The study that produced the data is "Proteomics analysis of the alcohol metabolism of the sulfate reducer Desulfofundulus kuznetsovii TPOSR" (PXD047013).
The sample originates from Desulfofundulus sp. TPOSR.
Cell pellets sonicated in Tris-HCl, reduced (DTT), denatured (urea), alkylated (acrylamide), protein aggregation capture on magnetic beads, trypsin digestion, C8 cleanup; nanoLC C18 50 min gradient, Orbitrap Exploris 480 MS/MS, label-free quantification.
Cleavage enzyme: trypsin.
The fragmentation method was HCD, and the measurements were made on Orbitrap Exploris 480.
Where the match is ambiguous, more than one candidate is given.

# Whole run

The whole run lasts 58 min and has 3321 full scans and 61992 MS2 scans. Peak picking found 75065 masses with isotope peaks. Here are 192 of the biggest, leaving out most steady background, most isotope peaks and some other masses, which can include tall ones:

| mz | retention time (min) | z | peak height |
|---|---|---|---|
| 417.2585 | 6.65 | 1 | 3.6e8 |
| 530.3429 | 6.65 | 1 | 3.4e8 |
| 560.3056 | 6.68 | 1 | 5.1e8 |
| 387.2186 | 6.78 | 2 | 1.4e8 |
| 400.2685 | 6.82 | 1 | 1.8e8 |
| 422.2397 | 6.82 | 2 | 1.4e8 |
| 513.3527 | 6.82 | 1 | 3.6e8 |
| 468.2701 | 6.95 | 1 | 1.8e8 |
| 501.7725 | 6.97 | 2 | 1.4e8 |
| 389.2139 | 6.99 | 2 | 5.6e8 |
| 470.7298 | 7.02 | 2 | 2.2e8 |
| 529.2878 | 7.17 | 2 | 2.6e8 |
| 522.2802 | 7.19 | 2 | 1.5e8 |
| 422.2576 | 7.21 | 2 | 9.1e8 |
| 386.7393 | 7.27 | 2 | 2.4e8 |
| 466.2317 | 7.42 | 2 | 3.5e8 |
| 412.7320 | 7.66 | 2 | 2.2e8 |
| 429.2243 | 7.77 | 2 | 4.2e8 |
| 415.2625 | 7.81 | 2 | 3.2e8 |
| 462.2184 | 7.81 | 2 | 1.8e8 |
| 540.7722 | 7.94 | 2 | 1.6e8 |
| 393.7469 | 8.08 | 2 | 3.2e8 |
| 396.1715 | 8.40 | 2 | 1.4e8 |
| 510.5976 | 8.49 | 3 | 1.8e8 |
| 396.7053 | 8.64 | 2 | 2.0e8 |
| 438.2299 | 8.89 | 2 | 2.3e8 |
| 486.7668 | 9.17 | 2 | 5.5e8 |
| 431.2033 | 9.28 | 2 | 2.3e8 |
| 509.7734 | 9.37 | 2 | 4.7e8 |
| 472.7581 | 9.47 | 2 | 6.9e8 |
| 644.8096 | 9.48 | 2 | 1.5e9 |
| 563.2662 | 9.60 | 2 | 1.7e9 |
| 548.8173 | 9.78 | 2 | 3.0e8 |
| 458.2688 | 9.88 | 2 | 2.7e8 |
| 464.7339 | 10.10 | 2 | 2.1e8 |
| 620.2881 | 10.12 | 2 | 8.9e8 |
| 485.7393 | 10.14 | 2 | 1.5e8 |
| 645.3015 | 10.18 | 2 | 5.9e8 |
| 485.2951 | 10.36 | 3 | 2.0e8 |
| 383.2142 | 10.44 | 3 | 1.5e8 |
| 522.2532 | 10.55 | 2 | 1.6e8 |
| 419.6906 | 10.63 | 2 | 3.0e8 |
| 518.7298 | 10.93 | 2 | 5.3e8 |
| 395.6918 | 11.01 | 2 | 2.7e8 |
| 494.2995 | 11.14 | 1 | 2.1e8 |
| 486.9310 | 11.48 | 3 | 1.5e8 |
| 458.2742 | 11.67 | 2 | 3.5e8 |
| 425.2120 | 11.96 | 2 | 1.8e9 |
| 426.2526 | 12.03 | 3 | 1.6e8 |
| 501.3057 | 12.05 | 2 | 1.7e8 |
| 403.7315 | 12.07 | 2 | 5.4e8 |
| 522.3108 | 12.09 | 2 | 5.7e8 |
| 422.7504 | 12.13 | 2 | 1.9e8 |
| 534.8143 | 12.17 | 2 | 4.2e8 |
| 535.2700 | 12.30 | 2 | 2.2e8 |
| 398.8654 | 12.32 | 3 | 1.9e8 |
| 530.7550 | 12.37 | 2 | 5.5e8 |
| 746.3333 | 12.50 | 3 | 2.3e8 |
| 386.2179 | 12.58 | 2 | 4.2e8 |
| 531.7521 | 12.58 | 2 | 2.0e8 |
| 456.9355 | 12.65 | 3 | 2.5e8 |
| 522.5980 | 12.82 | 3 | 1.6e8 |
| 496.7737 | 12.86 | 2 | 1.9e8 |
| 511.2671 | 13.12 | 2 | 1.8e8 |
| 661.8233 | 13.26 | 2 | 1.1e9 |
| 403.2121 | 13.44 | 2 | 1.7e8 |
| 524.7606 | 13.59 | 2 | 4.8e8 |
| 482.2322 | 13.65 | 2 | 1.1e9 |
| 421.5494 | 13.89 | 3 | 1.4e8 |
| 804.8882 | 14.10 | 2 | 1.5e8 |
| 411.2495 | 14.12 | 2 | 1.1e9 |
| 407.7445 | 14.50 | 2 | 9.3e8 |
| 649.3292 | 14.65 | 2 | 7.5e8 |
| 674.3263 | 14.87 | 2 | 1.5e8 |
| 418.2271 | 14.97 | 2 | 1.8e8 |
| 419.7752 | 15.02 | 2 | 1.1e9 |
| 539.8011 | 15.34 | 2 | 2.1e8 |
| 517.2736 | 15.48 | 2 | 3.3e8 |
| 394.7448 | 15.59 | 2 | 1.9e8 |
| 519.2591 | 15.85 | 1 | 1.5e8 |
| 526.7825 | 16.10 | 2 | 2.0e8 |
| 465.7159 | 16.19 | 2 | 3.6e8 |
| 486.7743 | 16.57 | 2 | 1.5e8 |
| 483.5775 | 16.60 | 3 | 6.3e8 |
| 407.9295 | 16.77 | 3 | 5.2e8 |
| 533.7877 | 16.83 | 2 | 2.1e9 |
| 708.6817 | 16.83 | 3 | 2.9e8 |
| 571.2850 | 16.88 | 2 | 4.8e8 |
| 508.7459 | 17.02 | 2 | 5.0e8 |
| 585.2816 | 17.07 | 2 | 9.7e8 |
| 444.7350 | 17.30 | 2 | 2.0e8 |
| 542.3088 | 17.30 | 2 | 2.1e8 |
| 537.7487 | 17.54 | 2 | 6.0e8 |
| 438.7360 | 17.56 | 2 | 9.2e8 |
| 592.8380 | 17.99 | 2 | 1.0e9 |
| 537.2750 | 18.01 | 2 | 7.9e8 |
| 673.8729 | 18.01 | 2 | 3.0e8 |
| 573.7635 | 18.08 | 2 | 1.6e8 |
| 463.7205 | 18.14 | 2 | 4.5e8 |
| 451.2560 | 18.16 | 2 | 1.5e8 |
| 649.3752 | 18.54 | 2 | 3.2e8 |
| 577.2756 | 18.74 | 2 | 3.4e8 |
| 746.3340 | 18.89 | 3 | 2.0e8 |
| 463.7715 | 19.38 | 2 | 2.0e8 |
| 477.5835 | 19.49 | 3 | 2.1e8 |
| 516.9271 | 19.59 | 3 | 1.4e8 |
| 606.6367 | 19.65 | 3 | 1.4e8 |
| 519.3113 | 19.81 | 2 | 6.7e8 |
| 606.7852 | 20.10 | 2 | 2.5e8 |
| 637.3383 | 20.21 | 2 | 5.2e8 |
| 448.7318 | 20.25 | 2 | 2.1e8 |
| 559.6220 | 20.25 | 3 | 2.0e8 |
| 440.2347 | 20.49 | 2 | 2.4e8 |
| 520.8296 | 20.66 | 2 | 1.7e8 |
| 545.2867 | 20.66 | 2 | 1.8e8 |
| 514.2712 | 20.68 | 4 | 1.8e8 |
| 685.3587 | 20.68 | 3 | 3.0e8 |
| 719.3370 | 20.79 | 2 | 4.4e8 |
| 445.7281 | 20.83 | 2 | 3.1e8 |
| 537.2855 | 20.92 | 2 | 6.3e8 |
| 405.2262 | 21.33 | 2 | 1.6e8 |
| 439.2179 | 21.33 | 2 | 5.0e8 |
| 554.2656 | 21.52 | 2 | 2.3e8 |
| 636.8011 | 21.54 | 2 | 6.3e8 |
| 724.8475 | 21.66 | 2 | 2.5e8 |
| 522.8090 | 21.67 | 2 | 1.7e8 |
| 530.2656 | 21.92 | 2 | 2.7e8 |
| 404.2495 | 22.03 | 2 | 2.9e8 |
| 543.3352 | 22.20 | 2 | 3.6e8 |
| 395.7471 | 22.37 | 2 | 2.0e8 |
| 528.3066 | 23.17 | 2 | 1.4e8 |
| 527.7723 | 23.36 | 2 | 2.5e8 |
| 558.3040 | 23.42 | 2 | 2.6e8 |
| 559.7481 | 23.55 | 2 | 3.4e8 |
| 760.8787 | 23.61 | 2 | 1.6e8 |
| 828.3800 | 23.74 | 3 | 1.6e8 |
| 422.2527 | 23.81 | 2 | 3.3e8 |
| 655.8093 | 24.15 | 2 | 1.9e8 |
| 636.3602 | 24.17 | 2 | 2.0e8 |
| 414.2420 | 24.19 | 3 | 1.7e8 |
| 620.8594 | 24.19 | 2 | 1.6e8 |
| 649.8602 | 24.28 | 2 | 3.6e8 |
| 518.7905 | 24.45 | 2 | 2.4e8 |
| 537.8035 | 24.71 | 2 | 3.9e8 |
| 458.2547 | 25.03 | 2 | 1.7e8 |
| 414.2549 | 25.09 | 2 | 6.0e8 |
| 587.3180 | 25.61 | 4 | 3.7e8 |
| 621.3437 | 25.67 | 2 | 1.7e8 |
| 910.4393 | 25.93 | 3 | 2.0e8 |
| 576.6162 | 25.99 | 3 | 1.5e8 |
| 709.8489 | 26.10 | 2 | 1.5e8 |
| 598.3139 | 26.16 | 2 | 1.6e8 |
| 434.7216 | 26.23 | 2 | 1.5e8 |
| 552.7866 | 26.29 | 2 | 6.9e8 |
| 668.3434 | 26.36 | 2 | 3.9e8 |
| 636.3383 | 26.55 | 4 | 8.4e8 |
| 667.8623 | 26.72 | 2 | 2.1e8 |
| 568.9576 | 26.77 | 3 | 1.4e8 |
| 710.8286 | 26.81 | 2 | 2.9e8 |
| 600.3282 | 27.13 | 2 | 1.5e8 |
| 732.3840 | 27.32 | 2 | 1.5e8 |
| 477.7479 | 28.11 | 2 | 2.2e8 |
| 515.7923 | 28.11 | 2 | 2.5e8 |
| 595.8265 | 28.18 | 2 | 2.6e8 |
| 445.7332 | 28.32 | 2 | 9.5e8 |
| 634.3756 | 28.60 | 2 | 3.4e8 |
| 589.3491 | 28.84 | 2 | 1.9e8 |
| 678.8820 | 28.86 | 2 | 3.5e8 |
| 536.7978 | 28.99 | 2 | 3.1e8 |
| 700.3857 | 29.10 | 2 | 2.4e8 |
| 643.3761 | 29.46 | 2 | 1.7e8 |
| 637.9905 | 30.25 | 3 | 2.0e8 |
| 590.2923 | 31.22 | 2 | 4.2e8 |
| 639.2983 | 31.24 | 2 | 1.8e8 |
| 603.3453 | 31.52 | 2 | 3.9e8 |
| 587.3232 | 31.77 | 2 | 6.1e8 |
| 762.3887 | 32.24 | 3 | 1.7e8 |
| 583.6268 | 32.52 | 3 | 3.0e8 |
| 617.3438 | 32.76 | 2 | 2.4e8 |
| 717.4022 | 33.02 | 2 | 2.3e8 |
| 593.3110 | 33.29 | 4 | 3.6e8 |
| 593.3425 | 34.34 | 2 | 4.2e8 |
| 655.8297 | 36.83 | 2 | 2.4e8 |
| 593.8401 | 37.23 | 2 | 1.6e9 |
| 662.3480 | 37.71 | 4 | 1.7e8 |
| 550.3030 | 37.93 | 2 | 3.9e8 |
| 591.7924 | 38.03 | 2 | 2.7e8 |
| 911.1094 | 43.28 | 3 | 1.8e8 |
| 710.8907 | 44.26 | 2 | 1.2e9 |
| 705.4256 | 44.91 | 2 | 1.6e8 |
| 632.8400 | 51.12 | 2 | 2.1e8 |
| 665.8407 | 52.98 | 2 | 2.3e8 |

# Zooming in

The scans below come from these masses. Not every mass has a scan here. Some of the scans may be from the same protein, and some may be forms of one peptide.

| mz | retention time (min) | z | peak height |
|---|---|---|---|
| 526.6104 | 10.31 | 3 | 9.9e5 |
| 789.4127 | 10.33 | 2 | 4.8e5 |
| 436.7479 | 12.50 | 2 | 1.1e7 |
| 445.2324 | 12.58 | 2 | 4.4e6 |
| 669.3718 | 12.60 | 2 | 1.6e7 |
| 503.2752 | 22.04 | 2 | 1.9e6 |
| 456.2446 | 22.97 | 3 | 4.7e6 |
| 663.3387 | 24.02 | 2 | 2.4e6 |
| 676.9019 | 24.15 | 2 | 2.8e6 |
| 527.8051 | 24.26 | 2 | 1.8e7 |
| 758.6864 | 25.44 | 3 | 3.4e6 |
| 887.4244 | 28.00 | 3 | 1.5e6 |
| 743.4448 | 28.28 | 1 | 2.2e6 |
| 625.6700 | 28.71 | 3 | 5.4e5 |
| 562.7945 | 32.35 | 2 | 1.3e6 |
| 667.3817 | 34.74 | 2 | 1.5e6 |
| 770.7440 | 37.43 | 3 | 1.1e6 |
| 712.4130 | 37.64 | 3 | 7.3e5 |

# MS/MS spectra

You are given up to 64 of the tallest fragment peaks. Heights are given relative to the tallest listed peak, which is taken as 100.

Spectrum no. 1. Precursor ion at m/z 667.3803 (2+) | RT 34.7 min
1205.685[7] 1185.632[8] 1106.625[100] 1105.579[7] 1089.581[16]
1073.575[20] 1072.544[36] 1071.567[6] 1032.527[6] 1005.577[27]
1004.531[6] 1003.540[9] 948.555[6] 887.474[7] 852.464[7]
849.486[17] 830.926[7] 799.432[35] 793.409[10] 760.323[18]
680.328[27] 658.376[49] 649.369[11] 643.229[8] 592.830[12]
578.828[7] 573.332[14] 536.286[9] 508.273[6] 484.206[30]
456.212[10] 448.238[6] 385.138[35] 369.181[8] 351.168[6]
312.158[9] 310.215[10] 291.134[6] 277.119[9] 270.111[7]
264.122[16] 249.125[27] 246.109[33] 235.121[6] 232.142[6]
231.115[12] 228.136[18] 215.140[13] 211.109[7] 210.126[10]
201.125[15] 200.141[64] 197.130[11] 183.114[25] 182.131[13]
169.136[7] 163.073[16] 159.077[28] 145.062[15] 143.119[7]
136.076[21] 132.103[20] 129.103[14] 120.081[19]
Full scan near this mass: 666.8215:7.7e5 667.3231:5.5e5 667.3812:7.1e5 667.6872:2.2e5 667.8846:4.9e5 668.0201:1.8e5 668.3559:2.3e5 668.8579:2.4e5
Peptide call: QVTGVDRIYGII, 99%
Protein: 7,8-dihydropterin-6-yl-methyl-4-(Beta-D-ribofuranosyl)aminobenzene 5'-phosphate synthase (SAMN02745219_02672, A0A1M6JQZ3, Desulfofundulus thermosubterraneus)
Identified fragments:
ion	m/z
y1	132.103
y7	849.486
y8	948.555
y9	1005.577
y10	1106.625
y11	1205.685
b2	228.136
b10	1089.581
b2-H2O	210.126
b2-NH3	211.109
b3-NH3	312.158
b4-NH3	369.181
b8-NH3	852.464
b9-NH3(2+)	508.273
b10-H2O	1071.567
b10-NH3	1072.544
b10-H2O(2+)	536.286
b11-NH3	1185.632
b11-H2O(2+)	592.830
a2	200.141
precursor-H2O(2+)	658.376
internal TG	159.077
internal VT-H2O	183.114
internal VT	201.125
Imm-Y	136.076

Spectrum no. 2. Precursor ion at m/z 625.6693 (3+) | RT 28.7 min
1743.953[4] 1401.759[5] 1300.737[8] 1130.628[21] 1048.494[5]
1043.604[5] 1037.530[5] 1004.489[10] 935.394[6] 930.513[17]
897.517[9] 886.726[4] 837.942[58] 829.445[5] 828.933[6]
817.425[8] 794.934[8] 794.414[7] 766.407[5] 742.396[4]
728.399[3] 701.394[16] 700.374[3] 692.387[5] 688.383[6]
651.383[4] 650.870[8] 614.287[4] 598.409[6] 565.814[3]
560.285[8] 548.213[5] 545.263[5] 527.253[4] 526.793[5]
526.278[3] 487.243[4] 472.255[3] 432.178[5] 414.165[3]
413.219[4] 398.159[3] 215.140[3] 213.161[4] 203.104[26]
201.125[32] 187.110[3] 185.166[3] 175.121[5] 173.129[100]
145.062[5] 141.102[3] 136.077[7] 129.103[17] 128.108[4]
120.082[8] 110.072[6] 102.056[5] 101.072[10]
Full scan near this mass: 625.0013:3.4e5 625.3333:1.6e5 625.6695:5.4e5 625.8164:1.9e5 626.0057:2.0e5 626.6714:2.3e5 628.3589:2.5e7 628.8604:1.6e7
Peptide call: TVSGETGLSIIEKFHEK, 99%
Protein: Uncharacterized protein (SAMN02745219_03264, A0A1M6LX63, Desulfofundulus thermosubterraneus)
Identified fragments:
ion	m/z
y3	413.219
y4	560.285
y5	688.383
y6	817.425
y7	930.513
y8	1043.604
y9	1130.628
y9(2+)	565.814
y11	1300.737
y11(2+)	650.870
y12(2+)	701.394
y14(2+)	794.414
y15(2+)	837.942
b2	201.125
y1-H2O	129.103
y12-H2O(2+)	692.387
y15-H2O(2+)	828.933
b7-H2O	614.287
a2	173.129
internal SG	145.062
internal VS	187.110
Imm-E	102.056
Imm-H	110.072
Imm-F	120.082

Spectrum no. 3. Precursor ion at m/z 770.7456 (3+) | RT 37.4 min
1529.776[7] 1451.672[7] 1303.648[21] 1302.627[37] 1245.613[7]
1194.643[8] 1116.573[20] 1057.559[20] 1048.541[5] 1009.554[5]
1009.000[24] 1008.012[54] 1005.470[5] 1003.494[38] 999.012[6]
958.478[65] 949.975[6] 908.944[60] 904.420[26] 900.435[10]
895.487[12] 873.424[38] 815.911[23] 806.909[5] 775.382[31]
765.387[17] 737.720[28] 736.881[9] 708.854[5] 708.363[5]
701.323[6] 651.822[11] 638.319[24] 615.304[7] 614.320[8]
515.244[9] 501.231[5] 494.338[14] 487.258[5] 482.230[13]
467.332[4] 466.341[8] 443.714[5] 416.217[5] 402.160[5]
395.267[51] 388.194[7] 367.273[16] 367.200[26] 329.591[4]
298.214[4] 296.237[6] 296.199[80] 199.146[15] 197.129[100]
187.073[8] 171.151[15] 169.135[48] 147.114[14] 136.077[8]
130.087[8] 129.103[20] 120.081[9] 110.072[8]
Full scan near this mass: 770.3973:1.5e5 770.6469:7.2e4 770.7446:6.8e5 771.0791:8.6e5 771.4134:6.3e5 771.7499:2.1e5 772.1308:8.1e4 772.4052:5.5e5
Peptide call: VPVVVADTGGLGEIVEHGVDGYK, 99%
Protein: 1,4-alpha-glucan branching enzyme (SAMN02745219_00624, A0A1M6CBA7, Desulfofundulus thermosubterraneus)
Identified fragments:
ion	m/z
y1	147.114
y3	367.200
y4	482.230
y6	638.319
y7	775.382
y7(2+)	388.194
y8	904.420
y9	1003.494
y10	1116.573
y11	1245.613
y12	1302.627
y12(2+)	651.822
y13(2+)	708.363
y14(2+)	736.881
y15	1529.776
y15(2+)	765.387
y16(2+)	815.911
y17(2+)	873.424
y18(2+)	908.944
y19(2+)	958.478
y20(2+)	1008.012
y21(2+)	1057.559
y22(3+)	737.720
b2	197.129
b3	296.199
b4	395.267
b5	494.338
b10	895.487
b13	1194.643
y1-H2O	129.103
y1-NH3	130.087
y8-H2O(2+)	443.714
y16-H2O(2+)	806.909
y18-NH3(2+)	900.435
y19-NH3(2+)	949.975
y20-H2O(2+)	999.012
y21-H2O(2+)	1048.541
a2	169.135
a4	367.273
a5	466.341
internal VV-CO	171.151
internal AD	187.073
internal VV	199.146
internal VVV	298.214
Imm-H	110.072
Imm-Y	136.077

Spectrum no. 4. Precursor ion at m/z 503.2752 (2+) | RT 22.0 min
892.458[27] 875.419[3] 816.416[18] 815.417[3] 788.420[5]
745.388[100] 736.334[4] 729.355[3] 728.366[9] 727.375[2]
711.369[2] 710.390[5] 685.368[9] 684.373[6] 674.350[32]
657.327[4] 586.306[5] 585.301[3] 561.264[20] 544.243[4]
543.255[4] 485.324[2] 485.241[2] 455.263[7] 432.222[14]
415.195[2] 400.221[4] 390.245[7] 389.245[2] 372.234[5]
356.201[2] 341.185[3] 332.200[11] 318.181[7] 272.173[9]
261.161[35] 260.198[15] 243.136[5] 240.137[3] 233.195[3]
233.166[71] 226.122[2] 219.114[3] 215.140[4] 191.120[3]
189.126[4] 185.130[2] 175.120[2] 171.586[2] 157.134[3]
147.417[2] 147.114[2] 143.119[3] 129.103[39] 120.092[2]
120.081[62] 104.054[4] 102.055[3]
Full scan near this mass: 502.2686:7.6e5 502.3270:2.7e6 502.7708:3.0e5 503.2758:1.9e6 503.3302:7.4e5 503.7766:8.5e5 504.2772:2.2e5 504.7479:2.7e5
Peptide call: LFALENGNK, 99%
Protein: 7,8-dihydropterin-6-yl-methyl-4-(Beta-D-ribofuranosyl)aminobenzene 5'-phosphate synthase (SAMN02745219_02672, A0A1M6JQZ3, Desulfofundulus thermosubterraneus)
Identified fragments:
ion	m/z
y1	147.114
y3	318.181
y4	432.222
y5	561.264
y6	674.350
y8	892.458
b2	261.161
b3	332.200
b7	745.388
y1-H2O	129.103
y4-NH3	415.195
y5-H2O	543.255
y5-NH3	544.243
y6-NH3	657.327
y8-NH3	875.419
b7-H2O	727.375
b7-NH3	728.366
a2	233.166
internal AL-CO	157.134
internal AL	185.130
internal FA-CO	191.120
internal LE-CO	215.140
internal FA	219.114
internal LE	243.136
Imm-E	102.055
Imm-F	120.081

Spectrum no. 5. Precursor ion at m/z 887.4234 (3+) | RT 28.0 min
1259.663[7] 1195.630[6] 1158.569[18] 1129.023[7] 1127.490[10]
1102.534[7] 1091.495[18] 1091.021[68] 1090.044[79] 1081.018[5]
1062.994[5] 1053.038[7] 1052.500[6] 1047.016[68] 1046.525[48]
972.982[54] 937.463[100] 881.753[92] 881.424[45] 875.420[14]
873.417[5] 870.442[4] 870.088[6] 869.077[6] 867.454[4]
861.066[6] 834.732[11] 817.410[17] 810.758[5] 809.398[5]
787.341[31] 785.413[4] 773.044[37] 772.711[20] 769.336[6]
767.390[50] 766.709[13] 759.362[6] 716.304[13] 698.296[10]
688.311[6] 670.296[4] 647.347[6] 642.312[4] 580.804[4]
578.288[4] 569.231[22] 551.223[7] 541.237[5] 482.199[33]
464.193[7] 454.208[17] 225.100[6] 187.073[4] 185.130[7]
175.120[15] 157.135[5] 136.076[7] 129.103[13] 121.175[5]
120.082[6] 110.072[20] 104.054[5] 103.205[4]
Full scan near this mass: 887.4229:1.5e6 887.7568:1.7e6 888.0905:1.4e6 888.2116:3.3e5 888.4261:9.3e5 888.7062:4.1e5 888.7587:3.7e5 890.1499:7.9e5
Peptide call: GTGEHSFAPNEPITREQMAAMMVR, 90%
Protein: DUF4430 domain-containing protein (GFC01_06520, A0A6N7IPI9, Desulfofundulus thermobenzoicus)
Identified fragments:
ion	m/z
y1	175.120
y7	809.398
y13(2+)	767.390
y16(2+)	937.463
y17(2+)	972.982
y18(2+)	1046.525
y19(2+)	1090.044
y20(2+)	1158.569
y22(3+)	834.732
b5	482.199
b6	569.231
b7	716.304
b8	787.341
b11	1127.490
b20(2+)	1062.994
y19-H2O(2+)	1081.018
b5-H2O	464.193
b6-H2O	551.223
b7-H2O	698.296
b8-H2O	769.336
a5	454.208
a6	541.237
a7	688.311
precursor-H2O(3+)	881.424
precursor-NH3(3+)	881.753
internal GE	187.073
internal HS	225.100
Imm-M	104.054
Imm-H	110.072
Imm-F	120.082

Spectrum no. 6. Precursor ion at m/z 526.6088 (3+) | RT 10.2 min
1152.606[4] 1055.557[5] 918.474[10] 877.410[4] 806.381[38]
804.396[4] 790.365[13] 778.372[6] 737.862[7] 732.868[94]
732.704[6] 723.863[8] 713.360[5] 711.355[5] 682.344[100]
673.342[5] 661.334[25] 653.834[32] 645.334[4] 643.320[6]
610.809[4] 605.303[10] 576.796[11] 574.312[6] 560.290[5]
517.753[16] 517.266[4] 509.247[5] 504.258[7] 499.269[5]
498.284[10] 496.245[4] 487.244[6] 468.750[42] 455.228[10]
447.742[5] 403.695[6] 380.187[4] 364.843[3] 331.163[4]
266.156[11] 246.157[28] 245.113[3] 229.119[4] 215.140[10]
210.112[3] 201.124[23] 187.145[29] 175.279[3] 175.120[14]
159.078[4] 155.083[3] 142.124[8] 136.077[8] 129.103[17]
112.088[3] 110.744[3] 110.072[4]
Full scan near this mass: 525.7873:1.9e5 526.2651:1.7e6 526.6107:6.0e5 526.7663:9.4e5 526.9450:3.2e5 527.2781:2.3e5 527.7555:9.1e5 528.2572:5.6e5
Peptide call: ITGPGPHKEPYRPE, 99%
Protein: 1,4-alpha-glucan branching enzyme (SAMN02745219_00624, A0A1M6CBA7, Desulfofundulus thermosubterraneus)
Identified fragments:
ion	m/z
y2	245.113
y5	661.334
y7	918.474
y9(2+)	576.796
y10(2+)	605.303
y11(2+)	653.834
y12(2+)	682.344
y12(3+)	455.228
y13(2+)	732.868
b2	215.140
y5-H2O	643.320
y12-H2O(2+)	673.342
y13-H2O(2+)	723.863
a2	187.145
internal GP	155.083
internal TG	159.078
Imm-H	110.072
Imm-R-NH3	112.088
Imm-Y	136.077

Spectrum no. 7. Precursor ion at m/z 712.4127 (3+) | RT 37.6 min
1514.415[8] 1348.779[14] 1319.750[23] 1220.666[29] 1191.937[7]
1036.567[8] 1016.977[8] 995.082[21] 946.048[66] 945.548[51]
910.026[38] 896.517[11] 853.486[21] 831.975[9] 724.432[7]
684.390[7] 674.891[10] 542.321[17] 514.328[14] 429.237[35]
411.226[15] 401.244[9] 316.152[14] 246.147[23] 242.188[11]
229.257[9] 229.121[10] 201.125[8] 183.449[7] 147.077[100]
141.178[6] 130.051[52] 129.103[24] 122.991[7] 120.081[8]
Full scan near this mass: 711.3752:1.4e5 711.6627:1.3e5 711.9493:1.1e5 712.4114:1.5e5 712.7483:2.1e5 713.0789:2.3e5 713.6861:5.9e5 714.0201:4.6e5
Peptide call: LDSLIKPPGSLGRLEELAVQ, 90%
Protein: Nicotinate-nucleotide--dimethylbenzimidazole phosphoribosyltransferase (cobT, A0A1M6EZJ1, Desulfofundulus thermosubterraneus)
Identified fragments:
ion	m/z
y1	147.077
y2	246.147
b2	229.121
b3	316.152
b4	429.237
b5	542.321
b14(2+)	724.432
b16(2+)	853.486
b17(2+)	910.026
b18(2+)	945.548
b19(2+)	995.082
y1-NH3	130.051
b4-H2O	411.226
a2	201.125
a4	401.244
a5	514.328
internal IK	242.188
b18(2+) 13C	946.048

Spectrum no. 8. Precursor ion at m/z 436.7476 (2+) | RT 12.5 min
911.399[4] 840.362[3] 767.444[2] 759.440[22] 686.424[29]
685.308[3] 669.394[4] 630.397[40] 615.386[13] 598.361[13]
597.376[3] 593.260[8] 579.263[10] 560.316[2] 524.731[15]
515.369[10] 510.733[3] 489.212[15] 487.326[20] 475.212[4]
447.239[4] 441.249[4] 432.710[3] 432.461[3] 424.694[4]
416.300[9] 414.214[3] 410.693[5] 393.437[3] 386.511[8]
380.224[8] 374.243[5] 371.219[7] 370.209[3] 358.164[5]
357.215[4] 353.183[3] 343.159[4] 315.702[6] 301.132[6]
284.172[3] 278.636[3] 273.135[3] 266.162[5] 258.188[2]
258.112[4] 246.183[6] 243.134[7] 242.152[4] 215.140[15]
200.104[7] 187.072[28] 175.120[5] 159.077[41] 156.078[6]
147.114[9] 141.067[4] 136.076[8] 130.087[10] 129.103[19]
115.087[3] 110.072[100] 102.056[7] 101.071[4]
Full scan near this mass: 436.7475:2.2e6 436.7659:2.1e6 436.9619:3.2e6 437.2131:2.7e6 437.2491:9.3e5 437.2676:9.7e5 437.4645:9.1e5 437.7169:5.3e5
Peptide call: DAAQLQVK, 99%
Protein: DUF4430 domain-containing protein (GFC01_06520, A0A6N7IPI9, Desulfofundulus thermobenzoicus)
Identified fragments:
ion	m/z
y1	147.114
y2	246.183
y3	374.243
y4	487.326
y5	615.386
y6	686.424
b2	187.072
b3	258.112
y1-H2O	129.103
y1-NH3	130.087
y3-NH3	357.215
y5-NH3	598.361
y6-NH3	669.394
a2	159.077
internal QLQ	370.209
internal AQLQ	441.249
Imm-Q	101.071

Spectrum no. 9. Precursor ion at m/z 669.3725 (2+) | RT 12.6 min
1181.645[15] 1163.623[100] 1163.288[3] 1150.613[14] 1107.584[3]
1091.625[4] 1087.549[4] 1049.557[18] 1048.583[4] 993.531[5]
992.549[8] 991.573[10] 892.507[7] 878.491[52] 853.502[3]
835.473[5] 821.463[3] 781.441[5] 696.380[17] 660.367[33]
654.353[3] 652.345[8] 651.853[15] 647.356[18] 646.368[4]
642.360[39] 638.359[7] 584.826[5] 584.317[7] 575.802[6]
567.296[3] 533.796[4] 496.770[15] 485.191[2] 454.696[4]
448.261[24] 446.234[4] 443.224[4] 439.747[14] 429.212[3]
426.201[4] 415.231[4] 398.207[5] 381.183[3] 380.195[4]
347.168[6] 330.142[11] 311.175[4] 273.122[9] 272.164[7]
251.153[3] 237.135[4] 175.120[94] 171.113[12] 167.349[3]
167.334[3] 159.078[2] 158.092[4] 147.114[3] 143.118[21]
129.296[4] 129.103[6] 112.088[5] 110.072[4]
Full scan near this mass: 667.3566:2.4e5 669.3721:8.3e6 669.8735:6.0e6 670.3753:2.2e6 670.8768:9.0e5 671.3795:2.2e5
Peptide call: GITGNPRPVVGDR, 99%
Protein: Nicotinate-nucleotide--dimethylbenzimidazole phosphoribosyltransferase (cobT, A0A1M6EZJ1, Desulfofundulus thermosubterraneus)
Identified fragments:
ion	m/z
y1	175.120
y3	347.168
y4	446.234
y6	642.360
y8(2+)	448.261
y10(2+)	533.796
y11(2+)	584.317
b2	171.113
b3	272.164
b5	443.224
b7	696.380
b9	892.507
b10	991.573
b11	1048.583
b12	1163.623
y1-NH3	158.092
y2-NH3	273.122
y3-NH3	330.142
y4-NH3	429.212
y7-NH3	781.441
y8-NH3	878.491
y8-NH3(2+)	439.747
y9-NH3(2+)	496.770
y10-NH3	1049.557
y11-NH3	1150.613
y11-NH3(2+)	575.802
b4-H2O	311.175
b5-NH3	426.201
a2	143.118
a5	415.231
precursor-H2O(2+)	660.367
internal TG	159.078
Imm-R-NH3	112.088

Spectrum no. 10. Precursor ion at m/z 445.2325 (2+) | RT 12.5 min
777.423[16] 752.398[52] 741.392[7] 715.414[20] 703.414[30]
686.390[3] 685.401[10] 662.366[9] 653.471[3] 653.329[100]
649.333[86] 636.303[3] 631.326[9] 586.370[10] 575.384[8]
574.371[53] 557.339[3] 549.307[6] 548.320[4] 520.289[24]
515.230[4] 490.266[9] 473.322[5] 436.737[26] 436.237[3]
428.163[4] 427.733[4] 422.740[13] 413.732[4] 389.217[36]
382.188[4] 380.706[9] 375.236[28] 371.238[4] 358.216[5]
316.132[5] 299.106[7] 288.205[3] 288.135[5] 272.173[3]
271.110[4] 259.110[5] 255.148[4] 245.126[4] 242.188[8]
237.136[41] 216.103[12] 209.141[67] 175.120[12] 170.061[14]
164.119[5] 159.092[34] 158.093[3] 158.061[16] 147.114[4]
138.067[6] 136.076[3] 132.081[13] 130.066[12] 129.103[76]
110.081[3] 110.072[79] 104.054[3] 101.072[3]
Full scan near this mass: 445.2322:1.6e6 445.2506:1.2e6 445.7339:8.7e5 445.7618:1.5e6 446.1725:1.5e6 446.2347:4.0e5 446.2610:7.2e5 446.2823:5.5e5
Peptide call: HVYDLSR, 99%
Protein: 1,4-alpha-glucan branching enzyme (SAMN02745219_00624, A0A1M6CBA7, Desulfofundulus thermosubterraneus)
Identified fragments:
ion	m/z
y1	175.120
y3	375.236
y4	490.266
y5	653.329
y6	752.398
b2	237.136
b4	515.230
y1-NH3	158.093
y2-NH3	245.126
y5-NH3	636.303
b3-H2O	382.188
a2	209.141
Imm-H	110.072
Imm-Y	136.076

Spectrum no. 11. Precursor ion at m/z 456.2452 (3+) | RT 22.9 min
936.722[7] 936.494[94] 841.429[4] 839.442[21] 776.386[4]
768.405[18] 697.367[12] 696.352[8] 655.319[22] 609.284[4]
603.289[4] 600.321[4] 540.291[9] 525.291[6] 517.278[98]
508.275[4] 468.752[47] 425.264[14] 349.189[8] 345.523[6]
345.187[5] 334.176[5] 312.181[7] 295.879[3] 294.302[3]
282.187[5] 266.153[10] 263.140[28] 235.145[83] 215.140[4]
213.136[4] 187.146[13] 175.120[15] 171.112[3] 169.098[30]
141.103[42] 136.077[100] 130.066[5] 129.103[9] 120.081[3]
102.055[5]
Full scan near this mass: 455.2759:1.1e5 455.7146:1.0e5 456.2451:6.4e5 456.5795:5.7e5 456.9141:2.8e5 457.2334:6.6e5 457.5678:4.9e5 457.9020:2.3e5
Peptide call: YVAPPALDDIHR, 99%
Protein: Uncharacterized protein (SAMN02745219_03264, A0A1M6LX63, Desulfofundulus thermosubterraneus)
Identified fragments:
ion	m/z
y1	175.120
y2	312.181
y3	425.264
y3(2+)	213.136
y4	540.291
y5	655.319
y6	768.405
y7	839.442
y8	936.494
y8(2+)	468.752
y9(2+)	517.278
y9(3+)	345.187
b2	263.140
b3	334.176
y9-H2O(2+)	508.275
a2	235.145
internal AP-CO	141.103
internal AP	169.098
internal VA	171.112
internal APP	266.153
Imm-Y	136.077

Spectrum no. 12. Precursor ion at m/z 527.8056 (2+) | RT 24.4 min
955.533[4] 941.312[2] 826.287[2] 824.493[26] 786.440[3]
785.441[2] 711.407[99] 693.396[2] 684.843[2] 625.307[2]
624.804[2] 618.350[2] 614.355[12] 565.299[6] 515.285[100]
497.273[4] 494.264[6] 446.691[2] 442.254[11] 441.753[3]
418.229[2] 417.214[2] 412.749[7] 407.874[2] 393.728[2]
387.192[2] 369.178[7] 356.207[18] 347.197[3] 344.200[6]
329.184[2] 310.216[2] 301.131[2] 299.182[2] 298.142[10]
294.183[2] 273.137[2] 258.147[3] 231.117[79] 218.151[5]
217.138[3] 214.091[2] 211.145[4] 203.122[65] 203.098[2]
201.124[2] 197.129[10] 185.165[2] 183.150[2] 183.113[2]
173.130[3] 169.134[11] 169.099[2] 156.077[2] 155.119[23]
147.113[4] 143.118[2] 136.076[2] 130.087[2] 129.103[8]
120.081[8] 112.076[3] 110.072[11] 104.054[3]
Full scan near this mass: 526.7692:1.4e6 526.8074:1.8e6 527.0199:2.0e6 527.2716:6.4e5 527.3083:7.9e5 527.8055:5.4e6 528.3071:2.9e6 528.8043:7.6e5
Peptide call: VMLPVPAEAK, 99%
Protein: DUF4430 domain-containing protein (GFC01_06520, A0A6N7IPI9, Desulfofundulus thermobenzoicus)
Identified fragments:
ion	m/z
y1	147.113
y2	218.151
y3	347.197
y4	418.229
y5	515.285
y5(2+)	258.147
y6	614.355
y7	711.407
y7(2+)	356.207
y8	824.493
y8(2+)	412.749
y9	955.533
b2	231.117
b3	344.200
y1-H2O	129.103
y1-NH3	130.087
y2-NH3	201.124
y3-H2O	329.184
y5-H2O	497.273
y7-H2O	693.396
a2	203.122
internal PA	169.099
internal PV-CO	169.134
internal LP-CO	183.150
internal PV	197.129
internal LP	211.145
internal PVP	294.183
internal PAE	298.142
internal LPV	310.216
internal PAEA	369.178
internal PVPAE	494.264
internal PVPAEA	565.299
Imm-M	104.054

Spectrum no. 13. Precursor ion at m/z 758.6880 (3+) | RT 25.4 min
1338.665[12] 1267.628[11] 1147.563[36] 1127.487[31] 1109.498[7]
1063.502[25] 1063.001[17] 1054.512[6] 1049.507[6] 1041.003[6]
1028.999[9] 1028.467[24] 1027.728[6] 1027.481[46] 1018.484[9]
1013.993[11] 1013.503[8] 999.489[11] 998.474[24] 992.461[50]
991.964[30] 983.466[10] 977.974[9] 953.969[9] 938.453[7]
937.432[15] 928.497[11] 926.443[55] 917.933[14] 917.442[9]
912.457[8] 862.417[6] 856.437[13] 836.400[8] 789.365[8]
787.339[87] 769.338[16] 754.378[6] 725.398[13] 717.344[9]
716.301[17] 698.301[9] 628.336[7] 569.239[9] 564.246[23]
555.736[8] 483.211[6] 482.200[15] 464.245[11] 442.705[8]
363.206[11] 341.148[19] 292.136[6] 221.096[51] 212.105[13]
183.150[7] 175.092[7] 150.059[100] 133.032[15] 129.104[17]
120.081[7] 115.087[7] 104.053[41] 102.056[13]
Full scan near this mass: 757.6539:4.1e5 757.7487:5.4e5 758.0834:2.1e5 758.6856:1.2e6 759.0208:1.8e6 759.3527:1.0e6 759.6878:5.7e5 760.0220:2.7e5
Against scan 5, this peptide measures about 386.21 Da lighter. Shared peaks include scan 5's b5, b6, b7, b8, b11 and b20(2+).
Peptide call: GTGEHSFAPNEPITREQMAAM, 99%
Protein: DUF4430 domain-containing protein (GFC01_06520, A0A6N7IPI9, Desulfofundulus thermobenzoicus)
Identified fragments:
ion	m/z
y1	150.059
y2	221.096
y3	292.136
y8	937.432
y10	1147.563
b5	482.200
b6	569.239
b7	716.301
b8	787.339
b9(2+)	442.705
b11	1127.487
b11(2+)	564.246
b16(2+)	862.417
b17(2+)	926.443
b18(2+)	991.964
b19(2+)	1027.481
b20(2+)	1063.001
b7-H2O	698.301
b8-H2O	769.338
b11-NH3(2+)	555.736
b15-NH3(2+)	789.365
b17-H2O(2+)	917.442
b17-NH3(2+)	917.933
b18-NH3(2+)	983.466
b19-H2O(2+)	1018.484
internal PN	212.105
internal PNE	341.148
internal PITREQ	725.398
Imm-E	102.056
Imm-M	104.053
Imm-F	120.081
b18(2+) 13C	992.461
b20(2+) 13C	1063.502

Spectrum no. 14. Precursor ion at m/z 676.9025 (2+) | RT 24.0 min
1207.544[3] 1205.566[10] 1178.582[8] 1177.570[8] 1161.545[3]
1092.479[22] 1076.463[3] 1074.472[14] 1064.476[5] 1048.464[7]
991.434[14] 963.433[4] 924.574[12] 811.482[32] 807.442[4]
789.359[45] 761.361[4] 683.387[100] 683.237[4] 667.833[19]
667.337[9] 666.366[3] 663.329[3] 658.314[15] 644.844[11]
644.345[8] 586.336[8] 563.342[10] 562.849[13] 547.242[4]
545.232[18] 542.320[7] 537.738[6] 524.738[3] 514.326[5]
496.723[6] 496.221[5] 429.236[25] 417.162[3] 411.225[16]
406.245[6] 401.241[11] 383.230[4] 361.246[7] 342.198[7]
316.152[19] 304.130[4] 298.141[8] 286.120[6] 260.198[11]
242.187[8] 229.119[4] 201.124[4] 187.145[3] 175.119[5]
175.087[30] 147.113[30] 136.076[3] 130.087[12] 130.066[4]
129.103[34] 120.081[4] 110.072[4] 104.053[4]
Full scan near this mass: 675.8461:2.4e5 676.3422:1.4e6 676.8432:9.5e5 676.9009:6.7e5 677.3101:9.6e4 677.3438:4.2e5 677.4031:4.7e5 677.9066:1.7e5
Against scan 7, this peptide measures about 782.43 Da lighter. The peaks in common include that scan's b2, b3, b4 and b5.
Peptide call: LDSLIKPPGSLGR, 99%
Protein: Nicotinate-nucleotide--dimethylbenzimidazole phosphoribosyltransferase (cobT, A0A1M6EZJ1, Desulfofundulus thermosubterraneus)
Identified fragments:
ion	m/z
y1	175.119
y6	586.336
y7	683.387
y7(2+)	342.198
y8	811.482
y8(2+)	406.245
y9	924.574
y11(2+)	562.849
b2	229.119
b3	316.152
b4	429.236
b5	542.320
y7-NH3	666.366
b3-H2O	298.141
b4-H2O	411.225
a2	201.124
a4	401.241
a5	514.326

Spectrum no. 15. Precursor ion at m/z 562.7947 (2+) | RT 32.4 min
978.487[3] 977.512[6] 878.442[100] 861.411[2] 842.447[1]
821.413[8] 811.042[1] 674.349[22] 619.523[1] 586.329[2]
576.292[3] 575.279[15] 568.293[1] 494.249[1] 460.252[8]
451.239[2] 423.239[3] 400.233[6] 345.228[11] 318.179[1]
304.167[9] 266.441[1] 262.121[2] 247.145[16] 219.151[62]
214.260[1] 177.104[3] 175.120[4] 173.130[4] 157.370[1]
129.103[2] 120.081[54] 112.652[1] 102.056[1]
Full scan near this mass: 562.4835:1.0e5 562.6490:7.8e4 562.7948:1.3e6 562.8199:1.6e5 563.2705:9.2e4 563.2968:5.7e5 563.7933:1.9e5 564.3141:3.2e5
Peptide call: FVGFVDDLGR, 99%
Protein: 1,4-alpha-glucan branching enzyme (SAMN02745219_00624, A0A1M6CBA7, Desulfofundulus thermosubterraneus)
Identified fragments:
ion	m/z
y1	175.120
y3	345.228
y4	460.252
y5	575.279
y6	674.349
y7	821.413
y8	878.442
y9	977.512
b2	247.145
b3	304.167
b4	451.239
y8-NH3	861.411
a2	219.151
a4	423.239
Imm-F	120.081

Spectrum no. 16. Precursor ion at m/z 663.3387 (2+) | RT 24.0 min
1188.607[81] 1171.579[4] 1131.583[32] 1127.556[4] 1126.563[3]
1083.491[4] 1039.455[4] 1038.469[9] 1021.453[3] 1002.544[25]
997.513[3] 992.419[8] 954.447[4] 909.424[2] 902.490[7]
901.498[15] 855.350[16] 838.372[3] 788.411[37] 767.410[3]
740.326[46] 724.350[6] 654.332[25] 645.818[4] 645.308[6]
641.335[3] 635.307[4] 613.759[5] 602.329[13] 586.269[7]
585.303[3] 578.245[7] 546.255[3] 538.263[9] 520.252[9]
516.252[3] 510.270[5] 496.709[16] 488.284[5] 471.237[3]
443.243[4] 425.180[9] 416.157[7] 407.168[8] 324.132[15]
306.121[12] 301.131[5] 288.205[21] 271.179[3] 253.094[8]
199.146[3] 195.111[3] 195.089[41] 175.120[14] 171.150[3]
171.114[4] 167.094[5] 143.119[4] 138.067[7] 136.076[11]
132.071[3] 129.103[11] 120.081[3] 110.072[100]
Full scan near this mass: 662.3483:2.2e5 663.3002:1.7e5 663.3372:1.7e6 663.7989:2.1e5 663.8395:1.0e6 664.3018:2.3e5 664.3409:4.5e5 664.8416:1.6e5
Peptide call: HGETIWNAELR, 99%
Protein: Histidine phosphatase superfamily (Branch 1) (SAMN02745219_00365, A0A1M6BA89, Desulfofundulus thermosubterraneus)
Identified fragments:
ion	m/z
y1	175.120
y2	288.205
y4	488.284
y5	602.329
y6	788.411
y7	901.498
y8	1002.544
y9	1131.583
y10	1188.607
b2	195.089
b3	324.132
b4	425.180
b5	538.263
b6	724.350
b8	909.424
b9	1038.469
y2-NH3	271.179
y5-NH3	585.303
y10-NH3	1171.579
b3-H2O	306.121
b4-H2O	407.168
b5-H2O	520.252
b9-NH3	1021.453
a2	167.094
a5	510.270
precursor-H2O(2+)	654.332
internal WN	301.131
Imm-H	110.072

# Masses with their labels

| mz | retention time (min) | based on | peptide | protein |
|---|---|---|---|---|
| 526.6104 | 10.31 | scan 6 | ITGPGPHKEPYRPE | 1,4-alpha-glucan branching enzyme (A0A1M6CBA7) |
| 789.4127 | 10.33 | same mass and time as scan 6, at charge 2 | ITGPGPHKEPYRPE | 1,4-alpha-glucan branching enzyme (A0A1M6CBA7) |
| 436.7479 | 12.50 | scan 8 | DAAQLQVK | DUF4430 domain-containing protein (A0A6N7IPI9) |
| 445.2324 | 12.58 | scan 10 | HVYDLSR | 1,4-alpha-glucan branching enzyme (A0A1M6CBA7) |
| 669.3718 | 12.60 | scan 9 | GITGNPRPVVGDR | cobT |
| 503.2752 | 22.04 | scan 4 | LFALENGNK | 7,8-dihydropterin-6-yl-methyl-4-(Beta-D-ribofuranosyl)aminobenzene 5'-phosphate synthase (A0A1M6JQZ3) |
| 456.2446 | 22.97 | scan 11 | YVAPPALDDIHR | Uncharacterized protein (A0A1M6LX63) |
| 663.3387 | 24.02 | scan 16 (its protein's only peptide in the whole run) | HGETIWNAELR | Histidine phosphatase superfamily (Branch 1) (A0A1M6BA89) (rests on one peptide) |
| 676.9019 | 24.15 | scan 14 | LDSLIKPPGSLGR | cobT |
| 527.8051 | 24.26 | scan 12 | VMLPVPAEAK | DUF4430 domain-containing protein (A0A6N7IPI9) |
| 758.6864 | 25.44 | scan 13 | GTGEHSFAPNEPITREQMAAM | DUF4430 domain-containing protein (A0A6N7IPI9) |
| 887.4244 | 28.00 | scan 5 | GTGEHSFAPNEPITREQMAAMMVR | DUF4430 domain-containing protein (A0A6N7IPI9) |
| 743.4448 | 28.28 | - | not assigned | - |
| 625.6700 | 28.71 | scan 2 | TVSGETGLSIIEKFHEK | Uncharacterized protein (A0A1M6LX63) |
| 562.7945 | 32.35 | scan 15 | FVGFVDDLGR | 1,4-alpha-glucan branching enzyme (A0A1M6CBA7) |
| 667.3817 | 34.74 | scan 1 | QVTGVDRIYGII | 7,8-dihydropterin-6-yl-methyl-4-(Beta-D-ribofuranosyl)aminobenzene 5'-phosphate synthase (A0A1M6JQZ3) |
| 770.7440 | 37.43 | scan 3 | VPVVVADTGGLGEIVEHGVDGYK | 1,4-alpha-glucan branching enzyme (A0A1M6CBA7) |
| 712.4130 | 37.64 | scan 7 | LDSLIKPPGSLGRLEELAVQ | cobT |

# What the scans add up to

- Scans 1 and 4: 2 peptides of 7,8-dihydropterin-6-yl-methyl-4-(Beta-D-ribofuranosyl)aminobenzene 5'-phosphate synthase (SAMN02745219_02672, A0A1M6JQZ3, Desulfofundulus thermosubterraneus). These scans cover residues 155-163 and 202-213 of its 282 residues.
- Scans 2 and 11: 2 peptides of Uncharacterized protein (SAMN02745219_03264, A0A1M6LX63, Desulfofundulus thermosubterraneus). These scans cover residues 72-88 and 183-194 of its 204 residues.
- Scans 3, 6, 10 and 15: 4 peptides of 1,4-alpha-glucan branching enzyme (SAMN02745219_00624, A0A1M6CBA7, Desulfofundulus thermosubterraneus). These scans cover residues 298-311, 561-567, 809-818 and 849-871 of its 938 residues.
- Scans 5, 8, 12 and 13: 4 peptides of DUF4430 domain-containing protein (GFC01_06520, A0A6N7IPI9, Desulfofundulus thermobenzoicus). These scans cover residues 641-648, 699-708 and 850-873 of its 956 residues.
- Scans 7, 9 and 14: 3 peptides of Nicotinate-nucleotide--dimethylbenzimidazole phosphoribosyltransferase (cobT, A0A1M6EZJ1, Desulfofundulus thermosubterraneus). These scans cover residues 25-44 and 47-59 of its 355 residues.